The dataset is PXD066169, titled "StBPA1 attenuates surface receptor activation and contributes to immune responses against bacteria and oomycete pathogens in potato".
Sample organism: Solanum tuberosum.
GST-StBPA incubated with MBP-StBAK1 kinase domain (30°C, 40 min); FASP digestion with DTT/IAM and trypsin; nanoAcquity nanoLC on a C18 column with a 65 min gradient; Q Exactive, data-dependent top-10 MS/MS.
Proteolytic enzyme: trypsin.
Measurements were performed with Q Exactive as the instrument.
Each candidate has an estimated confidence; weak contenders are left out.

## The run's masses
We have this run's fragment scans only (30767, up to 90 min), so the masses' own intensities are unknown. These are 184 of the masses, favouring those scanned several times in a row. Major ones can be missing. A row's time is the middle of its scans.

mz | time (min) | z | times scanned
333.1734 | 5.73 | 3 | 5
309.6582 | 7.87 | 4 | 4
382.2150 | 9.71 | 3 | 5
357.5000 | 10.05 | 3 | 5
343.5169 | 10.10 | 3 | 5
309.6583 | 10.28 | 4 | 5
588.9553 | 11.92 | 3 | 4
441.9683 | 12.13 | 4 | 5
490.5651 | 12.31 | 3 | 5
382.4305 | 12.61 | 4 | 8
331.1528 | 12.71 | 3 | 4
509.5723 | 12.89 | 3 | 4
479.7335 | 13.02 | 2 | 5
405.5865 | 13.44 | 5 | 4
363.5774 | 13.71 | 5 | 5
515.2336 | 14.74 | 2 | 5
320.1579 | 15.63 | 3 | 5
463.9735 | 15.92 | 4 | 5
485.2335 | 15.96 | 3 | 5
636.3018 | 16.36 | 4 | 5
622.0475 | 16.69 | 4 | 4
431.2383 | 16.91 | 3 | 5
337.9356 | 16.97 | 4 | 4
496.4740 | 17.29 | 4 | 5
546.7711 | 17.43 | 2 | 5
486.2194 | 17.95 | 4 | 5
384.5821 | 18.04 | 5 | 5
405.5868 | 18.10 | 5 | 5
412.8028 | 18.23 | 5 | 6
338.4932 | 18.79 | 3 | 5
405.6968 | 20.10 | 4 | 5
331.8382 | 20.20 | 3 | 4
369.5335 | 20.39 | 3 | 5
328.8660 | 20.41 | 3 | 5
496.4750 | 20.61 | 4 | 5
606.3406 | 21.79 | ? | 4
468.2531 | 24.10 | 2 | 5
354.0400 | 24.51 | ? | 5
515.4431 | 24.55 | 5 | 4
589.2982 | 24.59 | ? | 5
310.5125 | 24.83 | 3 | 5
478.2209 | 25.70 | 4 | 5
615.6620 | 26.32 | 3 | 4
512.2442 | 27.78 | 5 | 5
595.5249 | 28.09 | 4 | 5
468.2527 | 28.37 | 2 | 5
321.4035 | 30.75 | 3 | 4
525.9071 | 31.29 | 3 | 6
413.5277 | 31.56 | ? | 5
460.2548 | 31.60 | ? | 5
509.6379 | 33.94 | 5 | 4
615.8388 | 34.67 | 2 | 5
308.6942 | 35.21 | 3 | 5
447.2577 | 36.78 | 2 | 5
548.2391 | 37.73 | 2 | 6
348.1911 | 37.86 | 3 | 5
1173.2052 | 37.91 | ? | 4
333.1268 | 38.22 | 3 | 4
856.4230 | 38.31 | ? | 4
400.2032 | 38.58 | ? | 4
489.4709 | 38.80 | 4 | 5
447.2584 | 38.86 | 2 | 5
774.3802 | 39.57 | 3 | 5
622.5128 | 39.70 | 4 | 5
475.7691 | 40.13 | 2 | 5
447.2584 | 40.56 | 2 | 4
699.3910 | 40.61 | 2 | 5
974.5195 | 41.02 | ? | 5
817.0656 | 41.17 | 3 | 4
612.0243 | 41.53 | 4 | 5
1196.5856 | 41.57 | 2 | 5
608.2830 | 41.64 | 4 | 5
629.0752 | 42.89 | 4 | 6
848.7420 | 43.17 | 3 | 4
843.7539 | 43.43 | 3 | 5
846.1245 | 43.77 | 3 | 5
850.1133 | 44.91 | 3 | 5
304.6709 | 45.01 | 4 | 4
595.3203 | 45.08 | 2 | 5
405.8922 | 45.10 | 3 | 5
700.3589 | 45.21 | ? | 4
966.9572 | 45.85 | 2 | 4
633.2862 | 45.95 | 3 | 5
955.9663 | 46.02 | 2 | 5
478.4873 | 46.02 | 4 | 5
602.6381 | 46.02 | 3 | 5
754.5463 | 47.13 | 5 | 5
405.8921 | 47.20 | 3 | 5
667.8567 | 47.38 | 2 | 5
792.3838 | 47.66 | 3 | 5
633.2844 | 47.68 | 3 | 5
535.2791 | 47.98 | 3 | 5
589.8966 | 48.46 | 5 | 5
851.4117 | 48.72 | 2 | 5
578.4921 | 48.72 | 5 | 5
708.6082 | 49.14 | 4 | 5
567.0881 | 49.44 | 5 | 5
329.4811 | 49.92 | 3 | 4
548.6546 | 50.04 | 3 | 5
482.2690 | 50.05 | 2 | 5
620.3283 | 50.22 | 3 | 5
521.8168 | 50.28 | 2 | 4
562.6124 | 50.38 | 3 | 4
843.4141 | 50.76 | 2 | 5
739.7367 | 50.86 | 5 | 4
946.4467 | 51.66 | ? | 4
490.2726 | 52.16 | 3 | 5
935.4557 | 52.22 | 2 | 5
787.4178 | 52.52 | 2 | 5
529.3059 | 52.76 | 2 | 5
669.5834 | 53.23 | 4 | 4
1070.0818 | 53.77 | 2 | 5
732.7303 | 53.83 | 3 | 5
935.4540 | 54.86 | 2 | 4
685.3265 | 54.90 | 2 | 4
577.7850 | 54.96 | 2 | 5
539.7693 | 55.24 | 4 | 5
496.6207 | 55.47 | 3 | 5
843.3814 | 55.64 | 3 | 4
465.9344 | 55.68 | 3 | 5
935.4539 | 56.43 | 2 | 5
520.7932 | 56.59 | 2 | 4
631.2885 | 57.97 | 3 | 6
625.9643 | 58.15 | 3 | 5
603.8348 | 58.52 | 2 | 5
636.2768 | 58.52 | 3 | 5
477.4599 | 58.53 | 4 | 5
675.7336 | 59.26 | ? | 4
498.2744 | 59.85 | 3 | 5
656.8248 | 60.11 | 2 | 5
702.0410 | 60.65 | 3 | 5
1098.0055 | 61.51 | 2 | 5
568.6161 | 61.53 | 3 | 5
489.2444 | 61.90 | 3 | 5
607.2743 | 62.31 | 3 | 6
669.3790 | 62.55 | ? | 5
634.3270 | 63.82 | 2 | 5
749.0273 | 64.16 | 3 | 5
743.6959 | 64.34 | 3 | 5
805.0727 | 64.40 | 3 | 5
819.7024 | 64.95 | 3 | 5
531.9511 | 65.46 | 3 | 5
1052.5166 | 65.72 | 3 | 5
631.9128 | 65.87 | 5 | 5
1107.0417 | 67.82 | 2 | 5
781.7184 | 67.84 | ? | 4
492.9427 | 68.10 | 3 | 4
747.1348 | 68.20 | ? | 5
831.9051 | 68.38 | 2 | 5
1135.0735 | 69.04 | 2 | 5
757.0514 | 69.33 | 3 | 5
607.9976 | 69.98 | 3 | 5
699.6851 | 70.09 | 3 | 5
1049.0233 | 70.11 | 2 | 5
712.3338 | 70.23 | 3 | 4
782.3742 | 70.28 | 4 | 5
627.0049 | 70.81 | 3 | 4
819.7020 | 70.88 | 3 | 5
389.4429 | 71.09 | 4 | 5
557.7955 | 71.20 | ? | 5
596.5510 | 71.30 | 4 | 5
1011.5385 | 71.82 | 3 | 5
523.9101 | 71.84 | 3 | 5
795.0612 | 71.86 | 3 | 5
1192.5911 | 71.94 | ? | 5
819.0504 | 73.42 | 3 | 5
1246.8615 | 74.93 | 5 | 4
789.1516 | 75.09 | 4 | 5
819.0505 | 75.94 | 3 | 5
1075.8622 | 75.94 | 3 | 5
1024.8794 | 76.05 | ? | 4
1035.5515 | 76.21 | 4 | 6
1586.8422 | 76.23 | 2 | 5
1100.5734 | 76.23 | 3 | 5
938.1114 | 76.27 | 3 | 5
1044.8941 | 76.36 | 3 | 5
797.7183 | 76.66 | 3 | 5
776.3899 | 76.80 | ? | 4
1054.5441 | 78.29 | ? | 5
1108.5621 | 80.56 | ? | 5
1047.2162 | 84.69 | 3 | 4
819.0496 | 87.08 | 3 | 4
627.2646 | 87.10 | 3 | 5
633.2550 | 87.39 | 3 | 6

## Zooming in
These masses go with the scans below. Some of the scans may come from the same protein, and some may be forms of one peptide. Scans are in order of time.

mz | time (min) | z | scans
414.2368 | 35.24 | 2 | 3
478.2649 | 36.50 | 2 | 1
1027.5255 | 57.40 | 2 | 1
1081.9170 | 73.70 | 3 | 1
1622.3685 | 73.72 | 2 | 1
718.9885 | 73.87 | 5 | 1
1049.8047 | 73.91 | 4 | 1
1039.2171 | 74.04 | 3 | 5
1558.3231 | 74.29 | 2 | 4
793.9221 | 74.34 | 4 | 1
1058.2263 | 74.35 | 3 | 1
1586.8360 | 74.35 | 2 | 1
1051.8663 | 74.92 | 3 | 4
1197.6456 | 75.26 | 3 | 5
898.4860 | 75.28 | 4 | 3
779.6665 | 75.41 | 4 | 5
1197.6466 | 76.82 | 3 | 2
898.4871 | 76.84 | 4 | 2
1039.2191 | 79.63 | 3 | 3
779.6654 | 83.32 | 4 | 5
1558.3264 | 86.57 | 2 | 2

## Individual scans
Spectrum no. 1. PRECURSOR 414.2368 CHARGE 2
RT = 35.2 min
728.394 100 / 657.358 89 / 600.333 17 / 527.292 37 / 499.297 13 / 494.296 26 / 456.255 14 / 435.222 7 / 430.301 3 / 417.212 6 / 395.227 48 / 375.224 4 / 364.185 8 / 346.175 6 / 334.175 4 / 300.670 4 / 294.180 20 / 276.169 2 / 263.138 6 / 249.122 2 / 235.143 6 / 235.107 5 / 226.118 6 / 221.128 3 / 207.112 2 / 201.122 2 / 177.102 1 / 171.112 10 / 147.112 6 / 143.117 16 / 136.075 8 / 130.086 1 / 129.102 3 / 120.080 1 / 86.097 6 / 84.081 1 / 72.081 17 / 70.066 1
Candidate: VAYVTFK [secure]
Source protein: Nucleic acid binding protein (LOC102601596, M1CKN2)
Fragment ions:
imm(V)	72.081
imm(K-NH3)	84.081
imm(F)	120.080
y1-H2O	129.102
y1-NH3	130.086
imm(Y)	136.075
a2	143.117
y1	147.112
b2	171.112
int. VT	201.122
int. AY-CO	207.112
int. TF-CO	221.128
int. AY	235.107
int. YV-CO	235.143
int. TF	249.122
int. YV	263.138
y2-H2O	276.169
y2	294.180
b3	334.175
int. YVT-H2O	346.175
int. YVT	364.185
y3	395.227
int. AYVT	435.222
y4	494.296
y5	657.358
y6	728.394

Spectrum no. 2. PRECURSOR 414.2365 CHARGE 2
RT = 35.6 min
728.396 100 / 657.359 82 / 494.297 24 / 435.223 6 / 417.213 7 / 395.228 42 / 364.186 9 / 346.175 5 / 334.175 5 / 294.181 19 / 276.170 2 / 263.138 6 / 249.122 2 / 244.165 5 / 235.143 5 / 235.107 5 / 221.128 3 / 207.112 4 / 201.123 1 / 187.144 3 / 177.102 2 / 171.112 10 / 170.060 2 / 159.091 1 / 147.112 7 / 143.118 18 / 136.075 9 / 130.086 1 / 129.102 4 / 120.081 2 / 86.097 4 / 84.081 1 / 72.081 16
The same precursor as scan 1 and at about the same time. The peaks in common include scan 1's b2, b3, y1, y2, y3, y4, y5 and y6.
Candidate: VAYVTFK [secure]
Source protein: Nucleic acid binding protein (LOC102601596, M1CKN2)
Fragment ions:
imm(V)	72.081
imm(K-NH3)	84.081
imm(F)	120.081
y1-H2O	129.102
y1-NH3	130.086
imm(Y)	136.075
a2	143.118
y1	147.112
b2	171.112
int. VT	201.123
int. AY-CO	207.112
int. TF-CO	221.128
int. AY	235.107
int. YV-CO	235.143
int. TF	249.122
int. YV	263.138
y2-H2O	276.170
y2	294.181
b3	334.175
int. YVT-H2O	346.175
int. YVT	364.186
y3	395.228
int. AYVT	435.223
y4	494.297
y5	657.359
y6	728.396

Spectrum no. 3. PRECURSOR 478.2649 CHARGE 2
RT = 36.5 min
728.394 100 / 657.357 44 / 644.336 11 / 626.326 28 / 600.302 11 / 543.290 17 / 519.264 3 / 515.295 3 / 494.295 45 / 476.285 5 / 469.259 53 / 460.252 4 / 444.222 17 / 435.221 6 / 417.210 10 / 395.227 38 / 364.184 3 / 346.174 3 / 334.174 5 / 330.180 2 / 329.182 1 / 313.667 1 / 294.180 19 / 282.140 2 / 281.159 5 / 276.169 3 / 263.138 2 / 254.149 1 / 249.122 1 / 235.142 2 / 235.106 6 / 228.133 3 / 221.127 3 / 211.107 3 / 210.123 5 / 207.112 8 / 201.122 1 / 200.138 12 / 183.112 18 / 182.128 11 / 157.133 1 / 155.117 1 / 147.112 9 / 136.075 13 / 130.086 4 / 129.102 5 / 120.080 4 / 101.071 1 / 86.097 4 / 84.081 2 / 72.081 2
Against scan 1, the neutral mass is about 128.06 Da heavier. Recurring here: scan 1's y1, y2, y3, y4, y5 and y6.
Candidate: QVAYVTFK [secure]
Source protein: Nucleic acid binding protein (LOC102601596, M1CKN2)
Fragment ions:
imm(V)	72.081
imm(K-NH3)	84.081
a1	101.071
imm(F)	120.080
y1-H2O	129.102
y1-NH3	130.086
imm(Y)	136.075
y1	147.112
int. VT-H2O	183.112
a2	200.138
int. VT	201.122
int. AY-CO	207.112
b2-H2O	210.123
b2-NH3	211.107
int. TF-CO	221.127
b2	228.133
int. AY	235.106
int. YV-CO	235.142
int. TF	249.122
int. YV	263.138
y2-H2O	276.169
b3-H2O	281.159
b3-NH3	282.140
y2	294.180
y5^2	329.182
int. VAY	334.174
int. YVT-H2O	346.174
int. YVT	364.184
y3	395.227
int. AYVT	435.221
b4-H2O	444.222
prec-H2O^2	469.259
y4-H2O	476.285
y4	494.295
b5-H2O	543.290
b6-H2O	644.336
y5	657.357
y6	728.394

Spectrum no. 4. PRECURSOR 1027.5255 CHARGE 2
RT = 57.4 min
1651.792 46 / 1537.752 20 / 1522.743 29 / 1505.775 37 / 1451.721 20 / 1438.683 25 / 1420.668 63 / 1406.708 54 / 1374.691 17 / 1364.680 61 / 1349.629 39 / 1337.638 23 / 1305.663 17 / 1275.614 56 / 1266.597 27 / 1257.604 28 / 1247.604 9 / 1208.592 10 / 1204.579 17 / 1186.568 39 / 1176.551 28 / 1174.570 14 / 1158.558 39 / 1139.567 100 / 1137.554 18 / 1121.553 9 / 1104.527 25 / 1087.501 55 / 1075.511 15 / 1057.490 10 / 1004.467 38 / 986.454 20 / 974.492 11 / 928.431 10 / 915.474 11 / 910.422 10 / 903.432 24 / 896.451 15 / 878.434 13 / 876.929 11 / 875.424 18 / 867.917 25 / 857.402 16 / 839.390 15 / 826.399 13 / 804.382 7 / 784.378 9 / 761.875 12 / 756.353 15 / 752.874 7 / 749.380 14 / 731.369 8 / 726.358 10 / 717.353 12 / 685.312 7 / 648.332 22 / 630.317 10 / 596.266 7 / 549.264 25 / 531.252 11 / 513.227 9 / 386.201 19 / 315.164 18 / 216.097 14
Candidate: SQVAYVTFKDPQSAETAVL [secure]
Source protein: Nucleic acid binding protein (LOC102601596, M1CKN2)
Fragment ions:
b2	216.097
b3	315.164
b4	386.201
int. PQSAE	513.227
b5-H2O	531.252
b5	549.264
b6-H2O	630.317
b6	648.332
b13-H2O^2	717.353
b13^2	726.358
b7-H2O	731.369
b7	749.380
b14-H2O^2	752.874
b14^2	761.875
b15^2	826.399
b16-H2O^2	867.917
b16^2	876.929
b8-H2O	878.434
b8	896.451
b17-H2O^2	903.432
y9	915.474
b10-H2O	1121.553
b10	1139.567
y12	1305.663
b12	1364.680
y13	1406.708
b13	1451.721
y14	1505.775
b14	1522.743
b15	1651.792

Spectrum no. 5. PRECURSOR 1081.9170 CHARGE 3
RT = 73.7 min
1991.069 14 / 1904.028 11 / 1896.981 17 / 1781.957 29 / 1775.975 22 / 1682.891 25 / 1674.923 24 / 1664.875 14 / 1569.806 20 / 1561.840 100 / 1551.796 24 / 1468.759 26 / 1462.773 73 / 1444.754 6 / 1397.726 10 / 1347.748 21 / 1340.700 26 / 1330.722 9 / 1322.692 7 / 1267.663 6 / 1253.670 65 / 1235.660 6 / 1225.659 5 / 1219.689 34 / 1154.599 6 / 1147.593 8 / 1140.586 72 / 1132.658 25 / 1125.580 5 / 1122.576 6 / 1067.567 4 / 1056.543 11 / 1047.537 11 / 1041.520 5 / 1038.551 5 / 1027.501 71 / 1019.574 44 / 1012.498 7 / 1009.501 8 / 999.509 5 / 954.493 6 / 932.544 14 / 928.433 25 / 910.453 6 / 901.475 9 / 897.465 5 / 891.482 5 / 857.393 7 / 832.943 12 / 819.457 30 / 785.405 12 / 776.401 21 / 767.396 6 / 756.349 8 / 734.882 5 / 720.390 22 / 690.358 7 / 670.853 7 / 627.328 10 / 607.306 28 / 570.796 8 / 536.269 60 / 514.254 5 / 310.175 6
Candidate: KDPQSAETAVLLSGATIVDQSISIVLAPEYK [secure]
Source protein: Nucleic acid binding protein (LOC102601596, M1CKN2)
Fragment ions:
y2	310.175
b10^2	514.254
y4	536.269
b11^2	570.796
y5	607.306
b13^2	670.853
b14-H2O^2	690.358
y6	720.390
b15^2	734.882
b7	756.349
b16-H2O^2	776.401
b16^2	785.405
y7	819.457
b17-H2O^2	832.943
b8	857.393
b18^2	891.482
b9	928.433
y8	932.544
a10	999.509
y9	1019.574
b10	1027.501
b21-H2O^2	1047.537
b21^2	1056.543
b11-H2O	1122.576
y10	1132.658
b11	1140.586
b23-H2O^2	1147.593
y11	1219.689
b12-H2O	1235.660
b12	1253.670
b13-H2O	1322.692
y12-NH3	1330.722
b13	1340.700
y12	1347.748
b14	1397.726
y13-H2O	1444.754
y13	1462.773
b15	1468.759
b16-H2O	1551.796
y14	1561.840
b16	1569.806
b17-H2O	1664.875
y15	1674.923
b17	1682.891
y16	1775.975
b18	1781.957
b19	1896.981
y18	1904.028
y19	1991.069

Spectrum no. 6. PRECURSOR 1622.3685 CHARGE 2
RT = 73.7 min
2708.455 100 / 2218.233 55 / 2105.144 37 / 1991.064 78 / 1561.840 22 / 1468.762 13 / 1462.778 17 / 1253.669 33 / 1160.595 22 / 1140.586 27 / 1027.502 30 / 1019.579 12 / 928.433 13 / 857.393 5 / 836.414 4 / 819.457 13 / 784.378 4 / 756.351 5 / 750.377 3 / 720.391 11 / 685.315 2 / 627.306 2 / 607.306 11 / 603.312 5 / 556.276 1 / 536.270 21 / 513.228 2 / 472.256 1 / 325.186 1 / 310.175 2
Same neutral mass as scan 5, in a different charge state and at about the same time. Shared peaks include scan 5's y4, y5, y6, y7, y9, y13, y14 and y19.
Candidate: KDPQSAETAVLLSGATIVDQSISIVLAPEYK [secure]
Source protein: Nucleic acid binding protein (LOC102601596, M1CKN2)
Fragment ions:
y2	310.175
int. PQSAE	513.228
y4	536.270
b5	556.276
y5	607.306
b6	627.306
y6	720.391
b7	756.351
y7	819.457
b8	857.393
b9	928.433
y9	1019.579
b10	1027.502
b11	1140.586
b12	1253.669
y13	1462.778
b15	1468.762
y14	1561.840
y19	1991.064
b27	2708.455

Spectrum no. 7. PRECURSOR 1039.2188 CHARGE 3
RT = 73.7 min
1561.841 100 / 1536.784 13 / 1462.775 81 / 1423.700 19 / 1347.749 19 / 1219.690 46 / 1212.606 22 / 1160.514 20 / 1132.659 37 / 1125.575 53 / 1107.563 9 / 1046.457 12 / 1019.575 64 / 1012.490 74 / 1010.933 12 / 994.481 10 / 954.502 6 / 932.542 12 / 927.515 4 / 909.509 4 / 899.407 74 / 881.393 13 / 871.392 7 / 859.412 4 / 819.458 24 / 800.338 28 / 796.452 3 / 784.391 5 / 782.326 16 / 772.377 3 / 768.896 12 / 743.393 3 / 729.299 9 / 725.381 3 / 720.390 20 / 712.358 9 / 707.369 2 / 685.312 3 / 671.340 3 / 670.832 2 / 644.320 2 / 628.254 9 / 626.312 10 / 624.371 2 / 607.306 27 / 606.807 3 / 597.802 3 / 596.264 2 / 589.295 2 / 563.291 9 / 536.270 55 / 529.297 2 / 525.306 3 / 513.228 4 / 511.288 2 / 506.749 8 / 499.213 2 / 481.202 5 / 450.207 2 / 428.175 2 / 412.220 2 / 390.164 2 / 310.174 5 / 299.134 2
Relative to scan 6, this peptide measures about 128.09 Da lighter. The peaks in common include that scan's y2, y4, y5, y6, y7, y9, y13 and y14. Shifted by that mass: that scan's b6 to 499.213 (b5 here), b7 to 628.254 (b6 here), b8 to 729.299 (b7 here), b9 to 800.338 (b8 here), b10 to 899.407 (b9 here).
Candidate: DPQSAETAVLLSGATIVDQSISIVLAPEYK [secure]
Source protein: Nucleic acid binding protein (LOC102601596, M1CKN2)
Fragment ions:
y2	310.174
int. PEY	390.164
b4	428.175
b5-H2O	481.202
b5	499.213
int. PQSAE	513.228
y4	536.270
y5-H2O	589.295
y5	607.306
b6	628.254
y6	720.390
b7	729.299
b8-H2O	782.326
b8	800.338
y7	819.458
b9-H2O	881.393
b9	899.407
y8	932.542
b10-H2O	994.481
b10	1012.490
y9	1019.575
b11-H2O	1107.563
b11	1125.575
y10	1132.659
b12	1212.606
y11	1219.690
y12	1347.749
b15-H2O	1423.700
y13	1462.775
b16-H2O	1536.784
y14	1561.841

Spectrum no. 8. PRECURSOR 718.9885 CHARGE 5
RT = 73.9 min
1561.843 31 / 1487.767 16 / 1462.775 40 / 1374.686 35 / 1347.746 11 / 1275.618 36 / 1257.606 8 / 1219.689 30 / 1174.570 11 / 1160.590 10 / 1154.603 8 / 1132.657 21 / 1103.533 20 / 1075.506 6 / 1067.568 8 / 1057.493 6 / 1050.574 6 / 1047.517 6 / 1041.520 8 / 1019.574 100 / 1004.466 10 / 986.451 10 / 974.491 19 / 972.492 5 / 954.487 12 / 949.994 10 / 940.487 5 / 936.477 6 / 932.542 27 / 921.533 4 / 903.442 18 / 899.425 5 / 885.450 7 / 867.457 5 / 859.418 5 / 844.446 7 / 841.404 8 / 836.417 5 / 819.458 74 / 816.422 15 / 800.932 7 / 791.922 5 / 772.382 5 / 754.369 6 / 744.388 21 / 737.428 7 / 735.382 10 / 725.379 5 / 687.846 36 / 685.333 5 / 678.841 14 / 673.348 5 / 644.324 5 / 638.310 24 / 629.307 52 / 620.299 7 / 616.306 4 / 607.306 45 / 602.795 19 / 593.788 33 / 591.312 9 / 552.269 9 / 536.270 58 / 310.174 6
Relative to scan 5, this peptide measures about 347.18 Da heavier. The peaks in common include that scan's y7, y8, y9, y10, y11, y12, y13 and y14. Shifted by that mass, divided by the ion's charge: scan 5's b7 to 1103.533 (b10 here), b9 to 1275.618 (b12 here), b10 to 1374.686 (b13 here), b10^2 to 687.846 (b13^2 here), b11 to 1487.767 (b14 here).
Candidate: VTFKDPQSAETAVLLSGATIVDQSISIVLAPEYK [secure]
Source protein: Nucleic acid binding protein (LOC102601596, M1CKN2)
Fragment ions:
y2	310.174
y4	536.270
b10^2	552.269
b5	591.312
b11-H2O^2	593.788
b11^2	602.795
y5	607.306
b12-H2O^2	629.307
b12^2	638.310
b13-H2O^2	678.841
b13^2	687.846
b14-H2O^2	735.382
b14^2	744.388
b15-H2O^2	791.922
b15^2	800.932
b7	816.422
y7	819.458
b16^2	844.446
b8-H2O	885.450
y8	932.542
b19-H2O^2	949.994
b9	974.491
y9	1019.574
b10	1103.533
y10	1132.657
y11	1219.689
b12-H2O	1257.606
b12	1275.618
y12	1347.746
b13	1374.686
y13	1462.775
b14	1487.767
y14	1561.843

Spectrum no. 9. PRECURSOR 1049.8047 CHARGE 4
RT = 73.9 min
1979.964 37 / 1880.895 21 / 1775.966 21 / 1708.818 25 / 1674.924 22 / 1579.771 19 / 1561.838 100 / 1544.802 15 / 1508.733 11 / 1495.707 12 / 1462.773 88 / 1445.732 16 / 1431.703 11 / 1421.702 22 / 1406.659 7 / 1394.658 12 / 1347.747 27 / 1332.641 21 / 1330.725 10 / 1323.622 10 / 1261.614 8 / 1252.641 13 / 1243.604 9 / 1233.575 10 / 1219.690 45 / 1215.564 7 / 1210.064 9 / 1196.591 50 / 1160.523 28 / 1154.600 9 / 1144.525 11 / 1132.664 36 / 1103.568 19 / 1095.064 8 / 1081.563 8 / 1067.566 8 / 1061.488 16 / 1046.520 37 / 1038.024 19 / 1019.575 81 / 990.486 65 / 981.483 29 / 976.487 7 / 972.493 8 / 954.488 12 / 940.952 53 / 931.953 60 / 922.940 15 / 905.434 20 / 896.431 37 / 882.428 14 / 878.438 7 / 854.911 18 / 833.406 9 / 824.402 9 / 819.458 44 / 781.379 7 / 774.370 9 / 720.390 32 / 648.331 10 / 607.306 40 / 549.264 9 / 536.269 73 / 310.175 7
Against scan 8, this peptide measures about 605.28 Da heavier. Recurring here: that scan's y5, y7, y9, y10, y11, y12, y13 and y14. Shifted by that mass, divided by the ion's charge: scan 8's b5 to 1196.591 (b10 here), b7 to 1421.702 (b12 here), b9 to 1579.771 (b14 here), b10 to 1708.818 (b15 here), b10^2 to 854.911 (b15^2 here).
Candidate: SQVAYVTFK[Carbamidomethyl]DPQSAETAVLLSGATIVDQSISIVLAPEYK [favoured]; alternatively SQVAYVTFKD[Carbamidomethyl]PQSAETAVLLSGATIVDQSISIVLAPEYK [outside chance]
The fragments leave the site open.
Source protein: Nucleic acid binding protein (LOC102601596, M1CKN2), if the peptide is right
Fragment ions for the leading candidate:
y2	310.175
y4	536.269
b5	549.264
y5	607.306
b6	648.331
y6	720.390
b14-H2O^2	781.379
y7	819.458
b15^2	854.911
b8-H2O	878.438
b16-H2O^2	896.431
b16^2	905.434
b17-H2O^2	931.953
b17^2	940.952
b18-H2O^2	981.483
b18^2	990.486
y9	1019.575
b19-H2O^2	1038.024
b9	1081.563
b20-NH3^2	1095.064
b20^2	1103.568
y10	1132.664
b10	1196.591
y11	1219.690
b24-H2O^2	1252.641
y12-NH3	1330.725
y12	1347.747
b12	1421.702
y13	1462.773
b13	1508.733
y14-NH3	1544.802
y14	1561.838
b14	1579.771
y15	1674.924
b15	1708.818
y16	1775.966
b17	1880.895
b18	1979.964

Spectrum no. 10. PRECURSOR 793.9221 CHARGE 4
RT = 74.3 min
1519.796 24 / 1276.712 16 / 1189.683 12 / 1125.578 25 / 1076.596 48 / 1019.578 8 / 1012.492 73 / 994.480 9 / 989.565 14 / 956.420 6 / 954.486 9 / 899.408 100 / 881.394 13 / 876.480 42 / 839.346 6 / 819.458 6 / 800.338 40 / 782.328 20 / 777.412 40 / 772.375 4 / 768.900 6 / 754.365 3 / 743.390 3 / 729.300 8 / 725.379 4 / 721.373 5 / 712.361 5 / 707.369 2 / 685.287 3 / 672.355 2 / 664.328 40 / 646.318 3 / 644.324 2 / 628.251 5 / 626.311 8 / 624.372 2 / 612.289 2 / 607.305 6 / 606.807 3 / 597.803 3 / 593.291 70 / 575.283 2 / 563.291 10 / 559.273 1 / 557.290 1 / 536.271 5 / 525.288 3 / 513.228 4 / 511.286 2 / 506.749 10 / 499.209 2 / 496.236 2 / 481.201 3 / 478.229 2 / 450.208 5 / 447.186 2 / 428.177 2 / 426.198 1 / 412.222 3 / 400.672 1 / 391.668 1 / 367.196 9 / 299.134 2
Relative to scan 7, this peptide measures about 57.02 Da heavier. The peaks in common include scan 7's b4, b5, b6, b7, b8, b9, b10 and b11. Shifted by that mass: scan 7's y2 to 367.196, y4 to 593.291, y5 to 664.328, y6 to 777.412, y7 to 876.480.
Candidate: DPQSAETAVLLSGATIVDQSISIVLAPEYK[Carbamidomethyl] [uncertain]; alternatively DPQSAETAVLLSGATIVDQSISIVLAPE[Carbamidomethyl]YK [outside chance]
The fragments leave the site open.
Source protein: Nucleic acid binding protein (LOC102601596, M1CKN2), if the peptide is right
Fragment ions for the leading candidate:
y2	367.196
b4	428.177
y3-H2O	478.229
b5-H2O	481.201
y3	496.236
b5	499.209
int. PQSAE	513.228
y4-H2O	575.283
y4	593.291
b6	628.251
y5-H2O	646.318
y5	664.328
b7	729.300
y6	777.412
b8-H2O	782.328
b8	800.338
y7	876.480
b9-H2O	881.394
b9	899.408
y8	989.565
b10-H2O	994.480
b10	1012.492
y9	1076.596
b11	1125.578
y10	1189.683
y11	1276.712
y13	1519.796

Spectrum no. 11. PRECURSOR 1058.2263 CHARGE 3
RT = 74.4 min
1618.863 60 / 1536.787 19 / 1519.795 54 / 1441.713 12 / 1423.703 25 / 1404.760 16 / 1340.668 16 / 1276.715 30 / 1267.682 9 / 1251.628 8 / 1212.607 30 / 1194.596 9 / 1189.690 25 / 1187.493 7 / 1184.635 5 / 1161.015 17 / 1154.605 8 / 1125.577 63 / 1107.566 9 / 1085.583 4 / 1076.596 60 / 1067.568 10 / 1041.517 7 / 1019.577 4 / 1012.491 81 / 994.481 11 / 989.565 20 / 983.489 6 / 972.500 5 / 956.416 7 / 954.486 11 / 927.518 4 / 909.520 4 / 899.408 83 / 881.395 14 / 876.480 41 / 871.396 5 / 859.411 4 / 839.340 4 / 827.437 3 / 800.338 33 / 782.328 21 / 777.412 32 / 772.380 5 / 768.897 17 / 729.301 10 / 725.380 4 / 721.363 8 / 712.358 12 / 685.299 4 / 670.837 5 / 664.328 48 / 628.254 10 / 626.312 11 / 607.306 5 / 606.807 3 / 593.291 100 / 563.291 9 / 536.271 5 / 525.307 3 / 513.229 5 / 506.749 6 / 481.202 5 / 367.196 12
Against scan 7, the neutral mass is about 57.02 Da heavier. Recurring here: that scan's b6, b7, b8, b9, b10, b11 and b12. Shifted by that mass: that scan's y2 to 367.196, y4 to 593.291, y5 to 664.328, y6 to 777.412, y7 to 876.480.
Candidate: DPQSAETAVLLSGATIVDQSISIVLAPEYK[Carbamidomethyl] [uncertain]; alternatively DPQSAETAVLLSGATIVDQSISIVLAPE[Carbamidomethyl]YK [outside chance]
The fragments leave the site open.
Source protein: Nucleic acid binding protein (LOC102601596, M1CKN2), if the peptide is right
Fragment ions for the leading candidate:
y2	367.196
b5-H2O	481.202
int. PQSAE	513.229
y4	593.291
b6	628.254
y5	664.328
b7	729.301
y6	777.412
b8-H2O	782.328
b8	800.338
y7	876.480
b9-H2O	881.395
b9	899.408
y8	989.565
b10-H2O	994.481
b10	1012.491
y9	1076.596
b11-H2O	1107.566
b11	1125.577
y10	1189.690
b12-H2O	1194.596
b12	1212.607
b13-H2O	1251.628
y11	1276.715
b14	1340.668
y12	1404.760
b15-H2O	1423.703
b15	1441.713
y13	1519.795
b16-H2O	1536.787
y14	1618.863

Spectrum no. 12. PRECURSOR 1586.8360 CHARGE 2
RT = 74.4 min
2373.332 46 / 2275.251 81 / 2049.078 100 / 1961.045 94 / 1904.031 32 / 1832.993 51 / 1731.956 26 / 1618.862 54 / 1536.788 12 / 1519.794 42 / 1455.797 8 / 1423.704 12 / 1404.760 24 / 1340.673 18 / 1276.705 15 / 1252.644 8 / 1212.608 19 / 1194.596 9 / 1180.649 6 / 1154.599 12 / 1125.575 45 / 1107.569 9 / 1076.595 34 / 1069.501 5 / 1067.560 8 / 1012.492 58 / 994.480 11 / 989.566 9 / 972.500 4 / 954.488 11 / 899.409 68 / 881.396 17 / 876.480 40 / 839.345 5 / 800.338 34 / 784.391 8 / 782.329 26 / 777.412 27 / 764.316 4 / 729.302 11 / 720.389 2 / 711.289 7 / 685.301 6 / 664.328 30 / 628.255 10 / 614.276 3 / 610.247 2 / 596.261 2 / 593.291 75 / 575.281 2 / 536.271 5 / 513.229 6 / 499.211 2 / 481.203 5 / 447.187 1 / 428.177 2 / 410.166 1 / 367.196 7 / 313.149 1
Compared with scan 7, this peptide measures about 57.02 Da heavier. Shared peaks include that scan's b5, b6, b7, b8, b9, b10, b11 and b12. Shifted by that mass: that scan's y2 to 367.196, y4 to 593.291, y5 to 664.328, y6 to 777.412, y7 to 876.480.
Candidate: DPQSAETAVLLSGATIVDQSISIVLAPEYK[Carbamidomethyl] [uncertain]; alternatively DPQSAETAVLLSGATIVDQSISIVLAPE[Carbamidomethyl]YK [outside chance]
The fragments leave the site open.
Source protein: Nucleic acid binding protein (LOC102601596, M1CKN2), if the peptide is right
Fragment ions for the leading candidate:
a3	313.149
y2	367.196
b4-H2O	410.166
b4	428.177
b5-H2O	481.203
b5	499.211
int. PQSAE	513.229
y4-H2O	575.281
y4	593.291
b6-H2O	610.247
int. PQSAET	614.276
b6	628.255
y5	664.328
b7-H2O	711.289
b7	729.302
y6	777.412
b8-H2O	782.329
b8	800.338
y7	876.480
b9-H2O	881.396
b9	899.409
y8	989.566
b10-H2O	994.480
b10	1012.492
y9	1076.595
b11-H2O	1107.569
b11	1125.575
b12-H2O	1194.596
b12	1212.608
y11	1276.705
b14	1340.673
y12	1404.760
b15-H2O	1423.704
y13	1519.794
b16-H2O	1536.788
y14	1618.862
y15	1731.956
y16	1832.993
y17	1904.031
y18	1961.045
y22	2373.332

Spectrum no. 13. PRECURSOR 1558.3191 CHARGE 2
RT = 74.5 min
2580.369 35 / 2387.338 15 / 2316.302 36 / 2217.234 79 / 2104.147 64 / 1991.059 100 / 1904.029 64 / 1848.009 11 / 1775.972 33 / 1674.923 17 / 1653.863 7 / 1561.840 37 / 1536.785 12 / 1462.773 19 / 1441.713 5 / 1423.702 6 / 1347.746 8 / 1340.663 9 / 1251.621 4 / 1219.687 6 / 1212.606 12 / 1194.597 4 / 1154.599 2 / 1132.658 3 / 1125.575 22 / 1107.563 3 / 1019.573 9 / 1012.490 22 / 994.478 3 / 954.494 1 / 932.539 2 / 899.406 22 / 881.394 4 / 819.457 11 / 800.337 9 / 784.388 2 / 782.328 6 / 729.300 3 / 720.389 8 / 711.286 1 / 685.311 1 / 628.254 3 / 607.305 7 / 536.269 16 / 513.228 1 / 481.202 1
Same neutral mass as scan 7, in a different charge state. Recurring here: that scan's y7, y8, y9, y10, y11, y12, y13 and y14.
Candidate: DPQSAETAVLLSGATIVDQSISIVLAPEYK [secure]
Source protein: Nucleic acid binding protein (LOC102601596, M1CKN2)
Fragment ions:
b5-H2O	481.202
int. PQSAE	513.228
y4	536.269
y5	607.305
b6	628.254
b7-H2O	711.286
y6	720.389
b7	729.300
b8-H2O	782.328
b8	800.337
y7	819.457
b9-H2O	881.394
b9	899.406
y8	932.539
b10-H2O	994.478
b10	1012.490
y9	1019.573
b11-H2O	1107.563
b11	1125.575
y10	1132.658
b12-H2O	1194.597
b12	1212.606
y11	1219.687
b13-H2O	1251.621
b14	1340.663
y12	1347.746
b15-H2O	1423.702
b15	1441.713
y13	1462.773
b16-H2O	1536.785
y14	1561.840
b17	1653.863
y15	1674.923
y16	1775.972
y18	1904.029
y19	1991.059
y20	2104.147
y21	2217.234
y22	2316.302
y23	2387.338
b26	2580.369

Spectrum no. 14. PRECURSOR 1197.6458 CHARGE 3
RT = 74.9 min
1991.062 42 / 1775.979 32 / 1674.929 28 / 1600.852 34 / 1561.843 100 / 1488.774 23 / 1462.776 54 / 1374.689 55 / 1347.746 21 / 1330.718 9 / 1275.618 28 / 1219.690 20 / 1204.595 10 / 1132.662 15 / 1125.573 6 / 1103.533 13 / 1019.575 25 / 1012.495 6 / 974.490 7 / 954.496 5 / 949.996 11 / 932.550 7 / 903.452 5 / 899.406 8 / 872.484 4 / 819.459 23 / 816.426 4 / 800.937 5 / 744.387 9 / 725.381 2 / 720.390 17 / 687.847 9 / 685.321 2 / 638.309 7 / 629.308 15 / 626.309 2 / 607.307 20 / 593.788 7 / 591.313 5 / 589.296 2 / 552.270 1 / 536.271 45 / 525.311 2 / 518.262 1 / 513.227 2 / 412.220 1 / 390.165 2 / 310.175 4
Same neutral mass as scan 8, in a different charge state. Shared peaks include scan 8's y7, y8, y9, y10, y11, y12, y13 and y14.
Candidate: VTFKDPQSAETAVLLSGATIVDQSISIVLAPEYK [secure]
Source protein: Nucleic acid binding protein (LOC102601596, M1CKN2)
Fragment ions:
y2	310.175
int. PEY	390.165
int. PQSAE	513.227
y4-H2O	518.262
y4	536.271
b10^2	552.270
y5-H2O	589.296
b5	591.313
b11-H2O^2	593.788
y5	607.307
b12-H2O^2	629.308
b12^2	638.309
b13^2	687.847
y6	720.390
b14^2	744.387
b15^2	800.937
b7	816.426
y7	819.459
b8	903.452
y8	932.550
b19-H2O^2	949.996
b9	974.490
y9	1019.575
b10	1103.533
y10	1132.662
y11	1219.690
b12	1275.618
y12-NH3	1330.718
y12	1347.746
b13	1374.689
y13	1462.776
y14	1561.843
b15	1600.852
y15	1674.929
y16	1775.979
y19	1991.062

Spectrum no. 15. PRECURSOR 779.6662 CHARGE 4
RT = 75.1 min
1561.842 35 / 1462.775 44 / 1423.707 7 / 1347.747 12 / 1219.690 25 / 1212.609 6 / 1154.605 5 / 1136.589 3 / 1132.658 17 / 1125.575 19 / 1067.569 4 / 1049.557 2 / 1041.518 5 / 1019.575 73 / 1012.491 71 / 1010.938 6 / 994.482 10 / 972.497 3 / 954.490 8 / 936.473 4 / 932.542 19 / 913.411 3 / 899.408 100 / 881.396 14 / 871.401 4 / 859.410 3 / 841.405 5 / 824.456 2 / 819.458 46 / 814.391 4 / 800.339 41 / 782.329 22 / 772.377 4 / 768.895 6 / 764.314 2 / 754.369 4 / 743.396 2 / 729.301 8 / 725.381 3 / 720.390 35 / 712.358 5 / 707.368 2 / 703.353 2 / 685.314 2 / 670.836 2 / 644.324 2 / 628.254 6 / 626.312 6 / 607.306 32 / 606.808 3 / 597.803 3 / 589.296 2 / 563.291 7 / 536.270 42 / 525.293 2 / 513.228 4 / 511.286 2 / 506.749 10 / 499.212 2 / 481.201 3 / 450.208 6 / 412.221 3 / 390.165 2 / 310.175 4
The same neutral mass as scan 7, at another charge. Shared peaks include that scan's y7, y8, y9, y10, y11, y12, y13 and y14.
Candidate: DPQSAETAVLLSGATIVDQSISIVLAPEYK [secure]
Source protein: Nucleic acid binding protein (LOC102601596, M1CKN2)
Fragment ions:
y2	310.175
int. PEY	390.165
b5-H2O	481.201
b5	499.212
int. PQSAE	513.228
y4	536.270
y5-H2O	589.296
y5	607.306
b6	628.254
y6	720.390
b7	729.301
b8-H2O	782.329
b8	800.339
y7	819.458
b9-H2O	881.396
b9	899.408
y8	932.542
b10-H2O	994.482
b10	1012.491
y9	1019.575
b11	1125.575
y10	1132.658
b12	1212.609
y11	1219.690
y12	1347.747
b15-H2O	1423.707
y13	1462.775
y14	1561.842

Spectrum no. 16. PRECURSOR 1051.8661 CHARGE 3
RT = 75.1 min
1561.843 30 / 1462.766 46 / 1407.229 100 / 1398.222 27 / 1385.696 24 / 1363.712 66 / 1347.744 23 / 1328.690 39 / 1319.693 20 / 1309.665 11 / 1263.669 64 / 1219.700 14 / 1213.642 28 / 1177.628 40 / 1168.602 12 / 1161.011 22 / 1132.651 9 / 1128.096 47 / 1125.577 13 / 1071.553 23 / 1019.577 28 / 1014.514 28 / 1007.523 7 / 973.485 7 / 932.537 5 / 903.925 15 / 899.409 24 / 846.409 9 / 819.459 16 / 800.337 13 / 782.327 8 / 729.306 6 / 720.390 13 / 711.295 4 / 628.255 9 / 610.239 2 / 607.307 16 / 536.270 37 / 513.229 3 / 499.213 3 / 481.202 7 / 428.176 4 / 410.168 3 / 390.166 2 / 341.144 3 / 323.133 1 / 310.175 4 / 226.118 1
Candidate: unassigned

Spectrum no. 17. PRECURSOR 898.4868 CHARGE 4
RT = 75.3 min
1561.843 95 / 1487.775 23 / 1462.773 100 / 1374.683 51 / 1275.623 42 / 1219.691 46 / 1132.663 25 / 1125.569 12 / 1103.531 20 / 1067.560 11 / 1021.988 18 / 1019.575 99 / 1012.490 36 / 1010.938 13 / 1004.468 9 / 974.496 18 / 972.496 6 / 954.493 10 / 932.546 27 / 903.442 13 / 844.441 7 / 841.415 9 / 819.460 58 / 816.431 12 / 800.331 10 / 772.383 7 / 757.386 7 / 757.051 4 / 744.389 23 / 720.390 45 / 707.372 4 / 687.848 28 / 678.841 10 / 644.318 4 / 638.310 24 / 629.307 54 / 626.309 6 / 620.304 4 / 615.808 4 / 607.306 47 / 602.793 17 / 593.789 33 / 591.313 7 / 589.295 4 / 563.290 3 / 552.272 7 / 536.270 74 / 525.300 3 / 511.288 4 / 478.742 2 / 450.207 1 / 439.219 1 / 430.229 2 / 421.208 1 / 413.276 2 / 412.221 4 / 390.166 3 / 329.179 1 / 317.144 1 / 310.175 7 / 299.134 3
The same neutral mass as scan 14, in a different charge state and at about the same time. Recurring here: scan 14's y6, y7, y8, y9, y10, y11, y13 and y14.
Candidate: VTFKDPQSAETAVLLSGATIVDQSISIVLAPEYK [secure]
Source protein: Nucleic acid binding protein (LOC102601596, M1CKN2)
Fragment ions:
y2	310.175
int. SGAT	317.144
int. QSI	329.179
int. PEY	390.166
int. VLLS	413.276
y3-H2O	421.208
y3	439.219
b9-H2O^2	478.742
y4	536.270
b10^2	552.272
y5-H2O	589.295
b5	591.313
b11-H2O^2	593.789
b11^2	602.793
y5	607.306
b12-H2O^2	629.307
b12^2	638.310
b13-H2O^2	678.841
b13^2	687.848
y6	720.390
b14^2	744.389
b7	816.431
y7	819.460
b16^2	844.441
b8	903.442
y8	932.546
b9	974.496
y9	1019.575
b10	1103.531
y10	1132.663
y11	1219.691
b12	1275.623
b13	1374.683
y13	1462.773
b14	1487.775
y14	1561.843

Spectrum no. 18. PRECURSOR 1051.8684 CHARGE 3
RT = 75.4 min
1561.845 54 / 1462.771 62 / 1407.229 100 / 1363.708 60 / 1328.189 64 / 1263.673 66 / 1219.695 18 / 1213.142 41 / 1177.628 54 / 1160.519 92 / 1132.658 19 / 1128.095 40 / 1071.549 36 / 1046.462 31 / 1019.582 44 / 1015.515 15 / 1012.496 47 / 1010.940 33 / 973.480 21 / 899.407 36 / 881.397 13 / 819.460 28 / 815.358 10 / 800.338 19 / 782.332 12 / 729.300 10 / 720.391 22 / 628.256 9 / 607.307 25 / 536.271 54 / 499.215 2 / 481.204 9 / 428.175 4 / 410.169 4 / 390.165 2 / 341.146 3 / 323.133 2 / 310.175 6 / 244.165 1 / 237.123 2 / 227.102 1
Candidate: unknown

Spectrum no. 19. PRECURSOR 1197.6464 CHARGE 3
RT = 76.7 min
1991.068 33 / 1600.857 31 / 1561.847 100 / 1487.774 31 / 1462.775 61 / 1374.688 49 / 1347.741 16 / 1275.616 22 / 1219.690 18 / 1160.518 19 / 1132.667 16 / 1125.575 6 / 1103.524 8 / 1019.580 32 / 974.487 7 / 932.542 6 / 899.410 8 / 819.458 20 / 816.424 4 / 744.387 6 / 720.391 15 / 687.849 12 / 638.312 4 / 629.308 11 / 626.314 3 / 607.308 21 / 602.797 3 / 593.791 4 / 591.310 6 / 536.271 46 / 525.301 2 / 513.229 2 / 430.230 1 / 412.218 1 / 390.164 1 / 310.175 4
Same neutral mass as scan 17, in a different charge state. Recurring here: that scan's y6, y7, y8, y9, y10, y11, y13 and y14.
Candidate: VTFKDPQSAETAVLLSGATIVDQSISIVLAPEYK [secure]
Source protein: Nucleic acid binding protein (LOC102601596, M1CKN2)
Fragment ions:
y2	310.175
int. PEY	390.164
int. PQSAE	513.229
y4	536.271
b5	591.310
b11-H2O^2	593.791
b11^2	602.797
y5	607.308
b12-H2O^2	629.308
b12^2	638.312
b13^2	687.849
y6	720.391
b14^2	744.387
b7	816.424
y7	819.458
y8	932.542
b9	974.487
y9	1019.580
b10	1103.524
y10	1132.667
y11	1219.690
b12	1275.616
y12	1347.741
b13	1374.688
y13	1462.775
b14	1487.774
y14	1561.847
b15	1600.857
y19	1991.068

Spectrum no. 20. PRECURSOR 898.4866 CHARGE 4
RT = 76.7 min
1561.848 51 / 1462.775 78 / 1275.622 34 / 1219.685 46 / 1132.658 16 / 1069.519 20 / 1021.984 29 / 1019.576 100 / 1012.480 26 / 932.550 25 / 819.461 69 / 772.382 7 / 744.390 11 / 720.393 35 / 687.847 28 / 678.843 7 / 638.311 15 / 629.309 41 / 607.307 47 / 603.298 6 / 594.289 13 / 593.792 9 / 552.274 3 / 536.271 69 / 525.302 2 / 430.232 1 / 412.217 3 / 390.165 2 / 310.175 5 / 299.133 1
The same neutral mass as scan 19, in a different charge state and at about the same time. The peaks in common include scan 19's y6, y7, y8, y9, y10, y11, y13 and y14.
Candidate: VTFKDPQSAETAVLLSGATIVDQSISIVLAPEYK [probable]
Source protein: Nucleic acid binding protein (LOC102601596, M1CKN2)
Fragment ions:
y2	310.175
int. PEY	390.165
y4	536.271
b10^2	552.274
b11-H2O^2	593.792
b11-H2O^2 isotope	594.289
y5	607.307
b12-H2O^2	629.309
b12^2	638.311
b13-H2O^2	678.843
b13^2	687.847
y6	720.393
b14^2	744.390
y7	819.461
y8	932.550
y9	1019.576
y10	1132.658
y11	1219.685
b12	1275.622
y13	1462.775
y14	1561.848

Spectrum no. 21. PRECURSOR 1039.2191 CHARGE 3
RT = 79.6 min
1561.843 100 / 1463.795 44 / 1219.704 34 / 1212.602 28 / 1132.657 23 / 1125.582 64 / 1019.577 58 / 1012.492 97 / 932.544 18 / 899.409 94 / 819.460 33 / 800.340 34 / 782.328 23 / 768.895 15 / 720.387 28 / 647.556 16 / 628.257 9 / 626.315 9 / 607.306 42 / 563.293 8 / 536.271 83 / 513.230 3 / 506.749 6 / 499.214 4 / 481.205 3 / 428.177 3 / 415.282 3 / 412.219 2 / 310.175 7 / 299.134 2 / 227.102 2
The same neutral mass as scan 15, at another charge, but 5 min later. The peaks in common include that scan's y4, y5, y6, y7, y8, y9, y10 and y14.
Candidate: DPQSAETAVLLSGATIVDQSISIVLAPEYK [secure]
Source protein: Nucleic acid binding protein (LOC102601596, M1CKN2)
Fragment ions:
int. PE	227.102
y2	310.175
b4	428.177
b5-H2O	481.205
b5	499.214
int. PQSAE	513.230
y4	536.271
y5	607.306
b6	628.257
y6	720.387
b8-H2O	782.328
b8	800.340
y7	819.460
b9	899.409
y8	932.544
b10	1012.492
y9	1019.577
b11	1125.582
y10	1132.657
b12	1212.602
y14	1561.843

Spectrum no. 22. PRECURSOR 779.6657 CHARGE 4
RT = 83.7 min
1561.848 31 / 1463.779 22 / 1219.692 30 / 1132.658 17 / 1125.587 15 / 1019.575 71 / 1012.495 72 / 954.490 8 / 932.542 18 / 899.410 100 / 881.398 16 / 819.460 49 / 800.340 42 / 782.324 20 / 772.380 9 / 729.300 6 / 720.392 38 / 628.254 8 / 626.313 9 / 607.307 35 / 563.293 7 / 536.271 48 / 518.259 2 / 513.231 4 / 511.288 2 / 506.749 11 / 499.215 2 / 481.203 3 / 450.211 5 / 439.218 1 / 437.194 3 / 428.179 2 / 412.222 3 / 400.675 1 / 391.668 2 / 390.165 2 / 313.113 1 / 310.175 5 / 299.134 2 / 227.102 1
Same neutral mass as scan 7, in a different charge state, but 10 min later. Recurring here: that scan's y5, y6, y7, y8, y9, y10, y11 and y14.
Candidate: DPQSAETAVLLSGATIVDQSISIVLAPEYK [secure]
Source protein: Nucleic acid binding protein (LOC102601596, M1CKN2)
Fragment ions:
int. PE	227.102
y2	310.175
int. PEY	390.165
b4	428.179
y3	439.218
b5-H2O	481.203
b5	499.215
int. PQSAE	513.231
y4-H2O	518.259
y4	536.271
y5	607.307
b6	628.254
y6	720.392
b7	729.300
b8-H2O	782.324
b8	800.340
y7	819.460
b9-H2O	881.398
b9	899.410
y8	932.542
b10	1012.495
y9	1019.575
b11	1125.587
y10	1132.658
y11	1219.692
y14	1561.848

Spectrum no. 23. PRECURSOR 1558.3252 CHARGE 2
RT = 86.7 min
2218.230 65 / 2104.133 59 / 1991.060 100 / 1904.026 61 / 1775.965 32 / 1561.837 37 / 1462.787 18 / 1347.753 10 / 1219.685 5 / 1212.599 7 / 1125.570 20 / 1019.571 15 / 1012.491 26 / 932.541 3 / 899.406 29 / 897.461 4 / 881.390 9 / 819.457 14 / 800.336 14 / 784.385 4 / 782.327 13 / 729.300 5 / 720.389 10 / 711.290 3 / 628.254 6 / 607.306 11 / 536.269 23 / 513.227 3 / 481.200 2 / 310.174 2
The same neutral mass as scan 15, at another charge, but 12 min later. Shared peaks include scan 15's y5, y6, y7, y8, y9, y11, y12 and y14.
Candidate: DPQSAETAVLLSGATIVDQSISIVLAPEYK [secure]
Source protein: Nucleic acid binding protein (LOC102601596, M1CKN2)
Fragment ions:
y2	310.174
b5-H2O	481.200
int. PQSAE	513.227
y4	536.269
y5	607.306
b6	628.254
b7-H2O	711.290
y6	720.389
b7	729.300
b8-H2O	782.327
b8	800.336
y7	819.457
b9-H2O	881.390
b9	899.406
y8	932.541
b10	1012.491
y9	1019.571
b11	1125.570
b12	1212.599
y11	1219.685
y12	1347.753
y14	1561.837
y16	1775.965
y18	1904.026
y19	1991.060
y20	2104.133

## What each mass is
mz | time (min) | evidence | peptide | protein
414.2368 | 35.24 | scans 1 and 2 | VAYVTFK | Nucleic acid binding protein (M1CKN2)
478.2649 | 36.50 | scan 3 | QVAYVTFK | Nucleic acid binding protein (M1CKN2)
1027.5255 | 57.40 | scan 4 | SQVAYVTFKDPQSAETAVL | Nucleic acid binding protein (M1CKN2)
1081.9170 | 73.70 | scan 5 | KDPQSAETAVLLSGATIVDQSISIVLAPEYK | Nucleic acid binding protein (M1CKN2)
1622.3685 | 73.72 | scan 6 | KDPQSAETAVLLSGATIVDQSISIVLAPEYK | Nucleic acid binding protein (M1CKN2)
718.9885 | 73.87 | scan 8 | VTFKDPQSAETAVLLSGATIVDQSISIVLAPEYK | Nucleic acid binding protein (M1CKN2)
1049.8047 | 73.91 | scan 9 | SQVAYVTFK[Carbamidomethyl]DPQSAETAVLLSGATIVDQSISIVLAPEYK (uncertain) | Nucleic acid binding protein (M1CKN2), if the peptide is right
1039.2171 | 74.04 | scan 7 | DPQSAETAVLLSGATIVDQSISIVLAPEYK | Nucleic acid binding protein (M1CKN2)
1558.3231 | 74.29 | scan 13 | DPQSAETAVLLSGATIVDQSISIVLAPEYK | Nucleic acid binding protein (M1CKN2)
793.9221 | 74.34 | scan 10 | DPQSAETAVLLSGATIVDQSISIVLAPEYK[Carbamidomethyl] (uncertain) | Nucleic acid binding protein (M1CKN2), if the peptide is right
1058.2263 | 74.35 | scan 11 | DPQSAETAVLLSGATIVDQSISIVLAPEYK[Carbamidomethyl] (uncertain) | Nucleic acid binding protein (M1CKN2), if the peptide is right
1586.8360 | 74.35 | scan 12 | DPQSAETAVLLSGATIVDQSISIVLAPEYK[Carbamidomethyl] (uncertain) | Nucleic acid binding protein (M1CKN2), if the peptide is right
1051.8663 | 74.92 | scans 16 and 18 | no label | -
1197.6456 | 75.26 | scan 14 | VTFKDPQSAETAVLLSGATIVDQSISIVLAPEYK | Nucleic acid binding protein (M1CKN2)
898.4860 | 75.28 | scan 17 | VTFKDPQSAETAVLLSGATIVDQSISIVLAPEYK | Nucleic acid binding protein (M1CKN2)
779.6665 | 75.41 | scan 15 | DPQSAETAVLLSGATIVDQSISIVLAPEYK | Nucleic acid binding protein (M1CKN2)
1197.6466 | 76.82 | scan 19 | VTFKDPQSAETAVLLSGATIVDQSISIVLAPEYK | Nucleic acid binding protein (M1CKN2)
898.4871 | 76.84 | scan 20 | VTFKDPQSAETAVLLSGATIVDQSISIVLAPEYK | Nucleic acid binding protein (M1CKN2)
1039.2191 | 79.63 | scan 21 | DPQSAETAVLLSGATIVDQSISIVLAPEYK | Nucleic acid binding protein (M1CKN2)
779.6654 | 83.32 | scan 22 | DPQSAETAVLLSGATIVDQSISIVLAPEYK | Nucleic acid binding protein (M1CKN2)
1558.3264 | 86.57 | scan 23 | DPQSAETAVLLSGATIVDQSISIVLAPEYK | Nucleic acid binding protein (M1CKN2)

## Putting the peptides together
- Scans 1, 2, 3, 4, 5, 6, 7, 8, 13, 14, 15, 17, 19, 20, 21, 22 and 23: 6 peptides of Nucleic acid binding protein (LOC102601596, M1CKN2). These scans cover residues 42-80 of its 340 residues. Scans 9, 10, 11 and 12 may belong here too.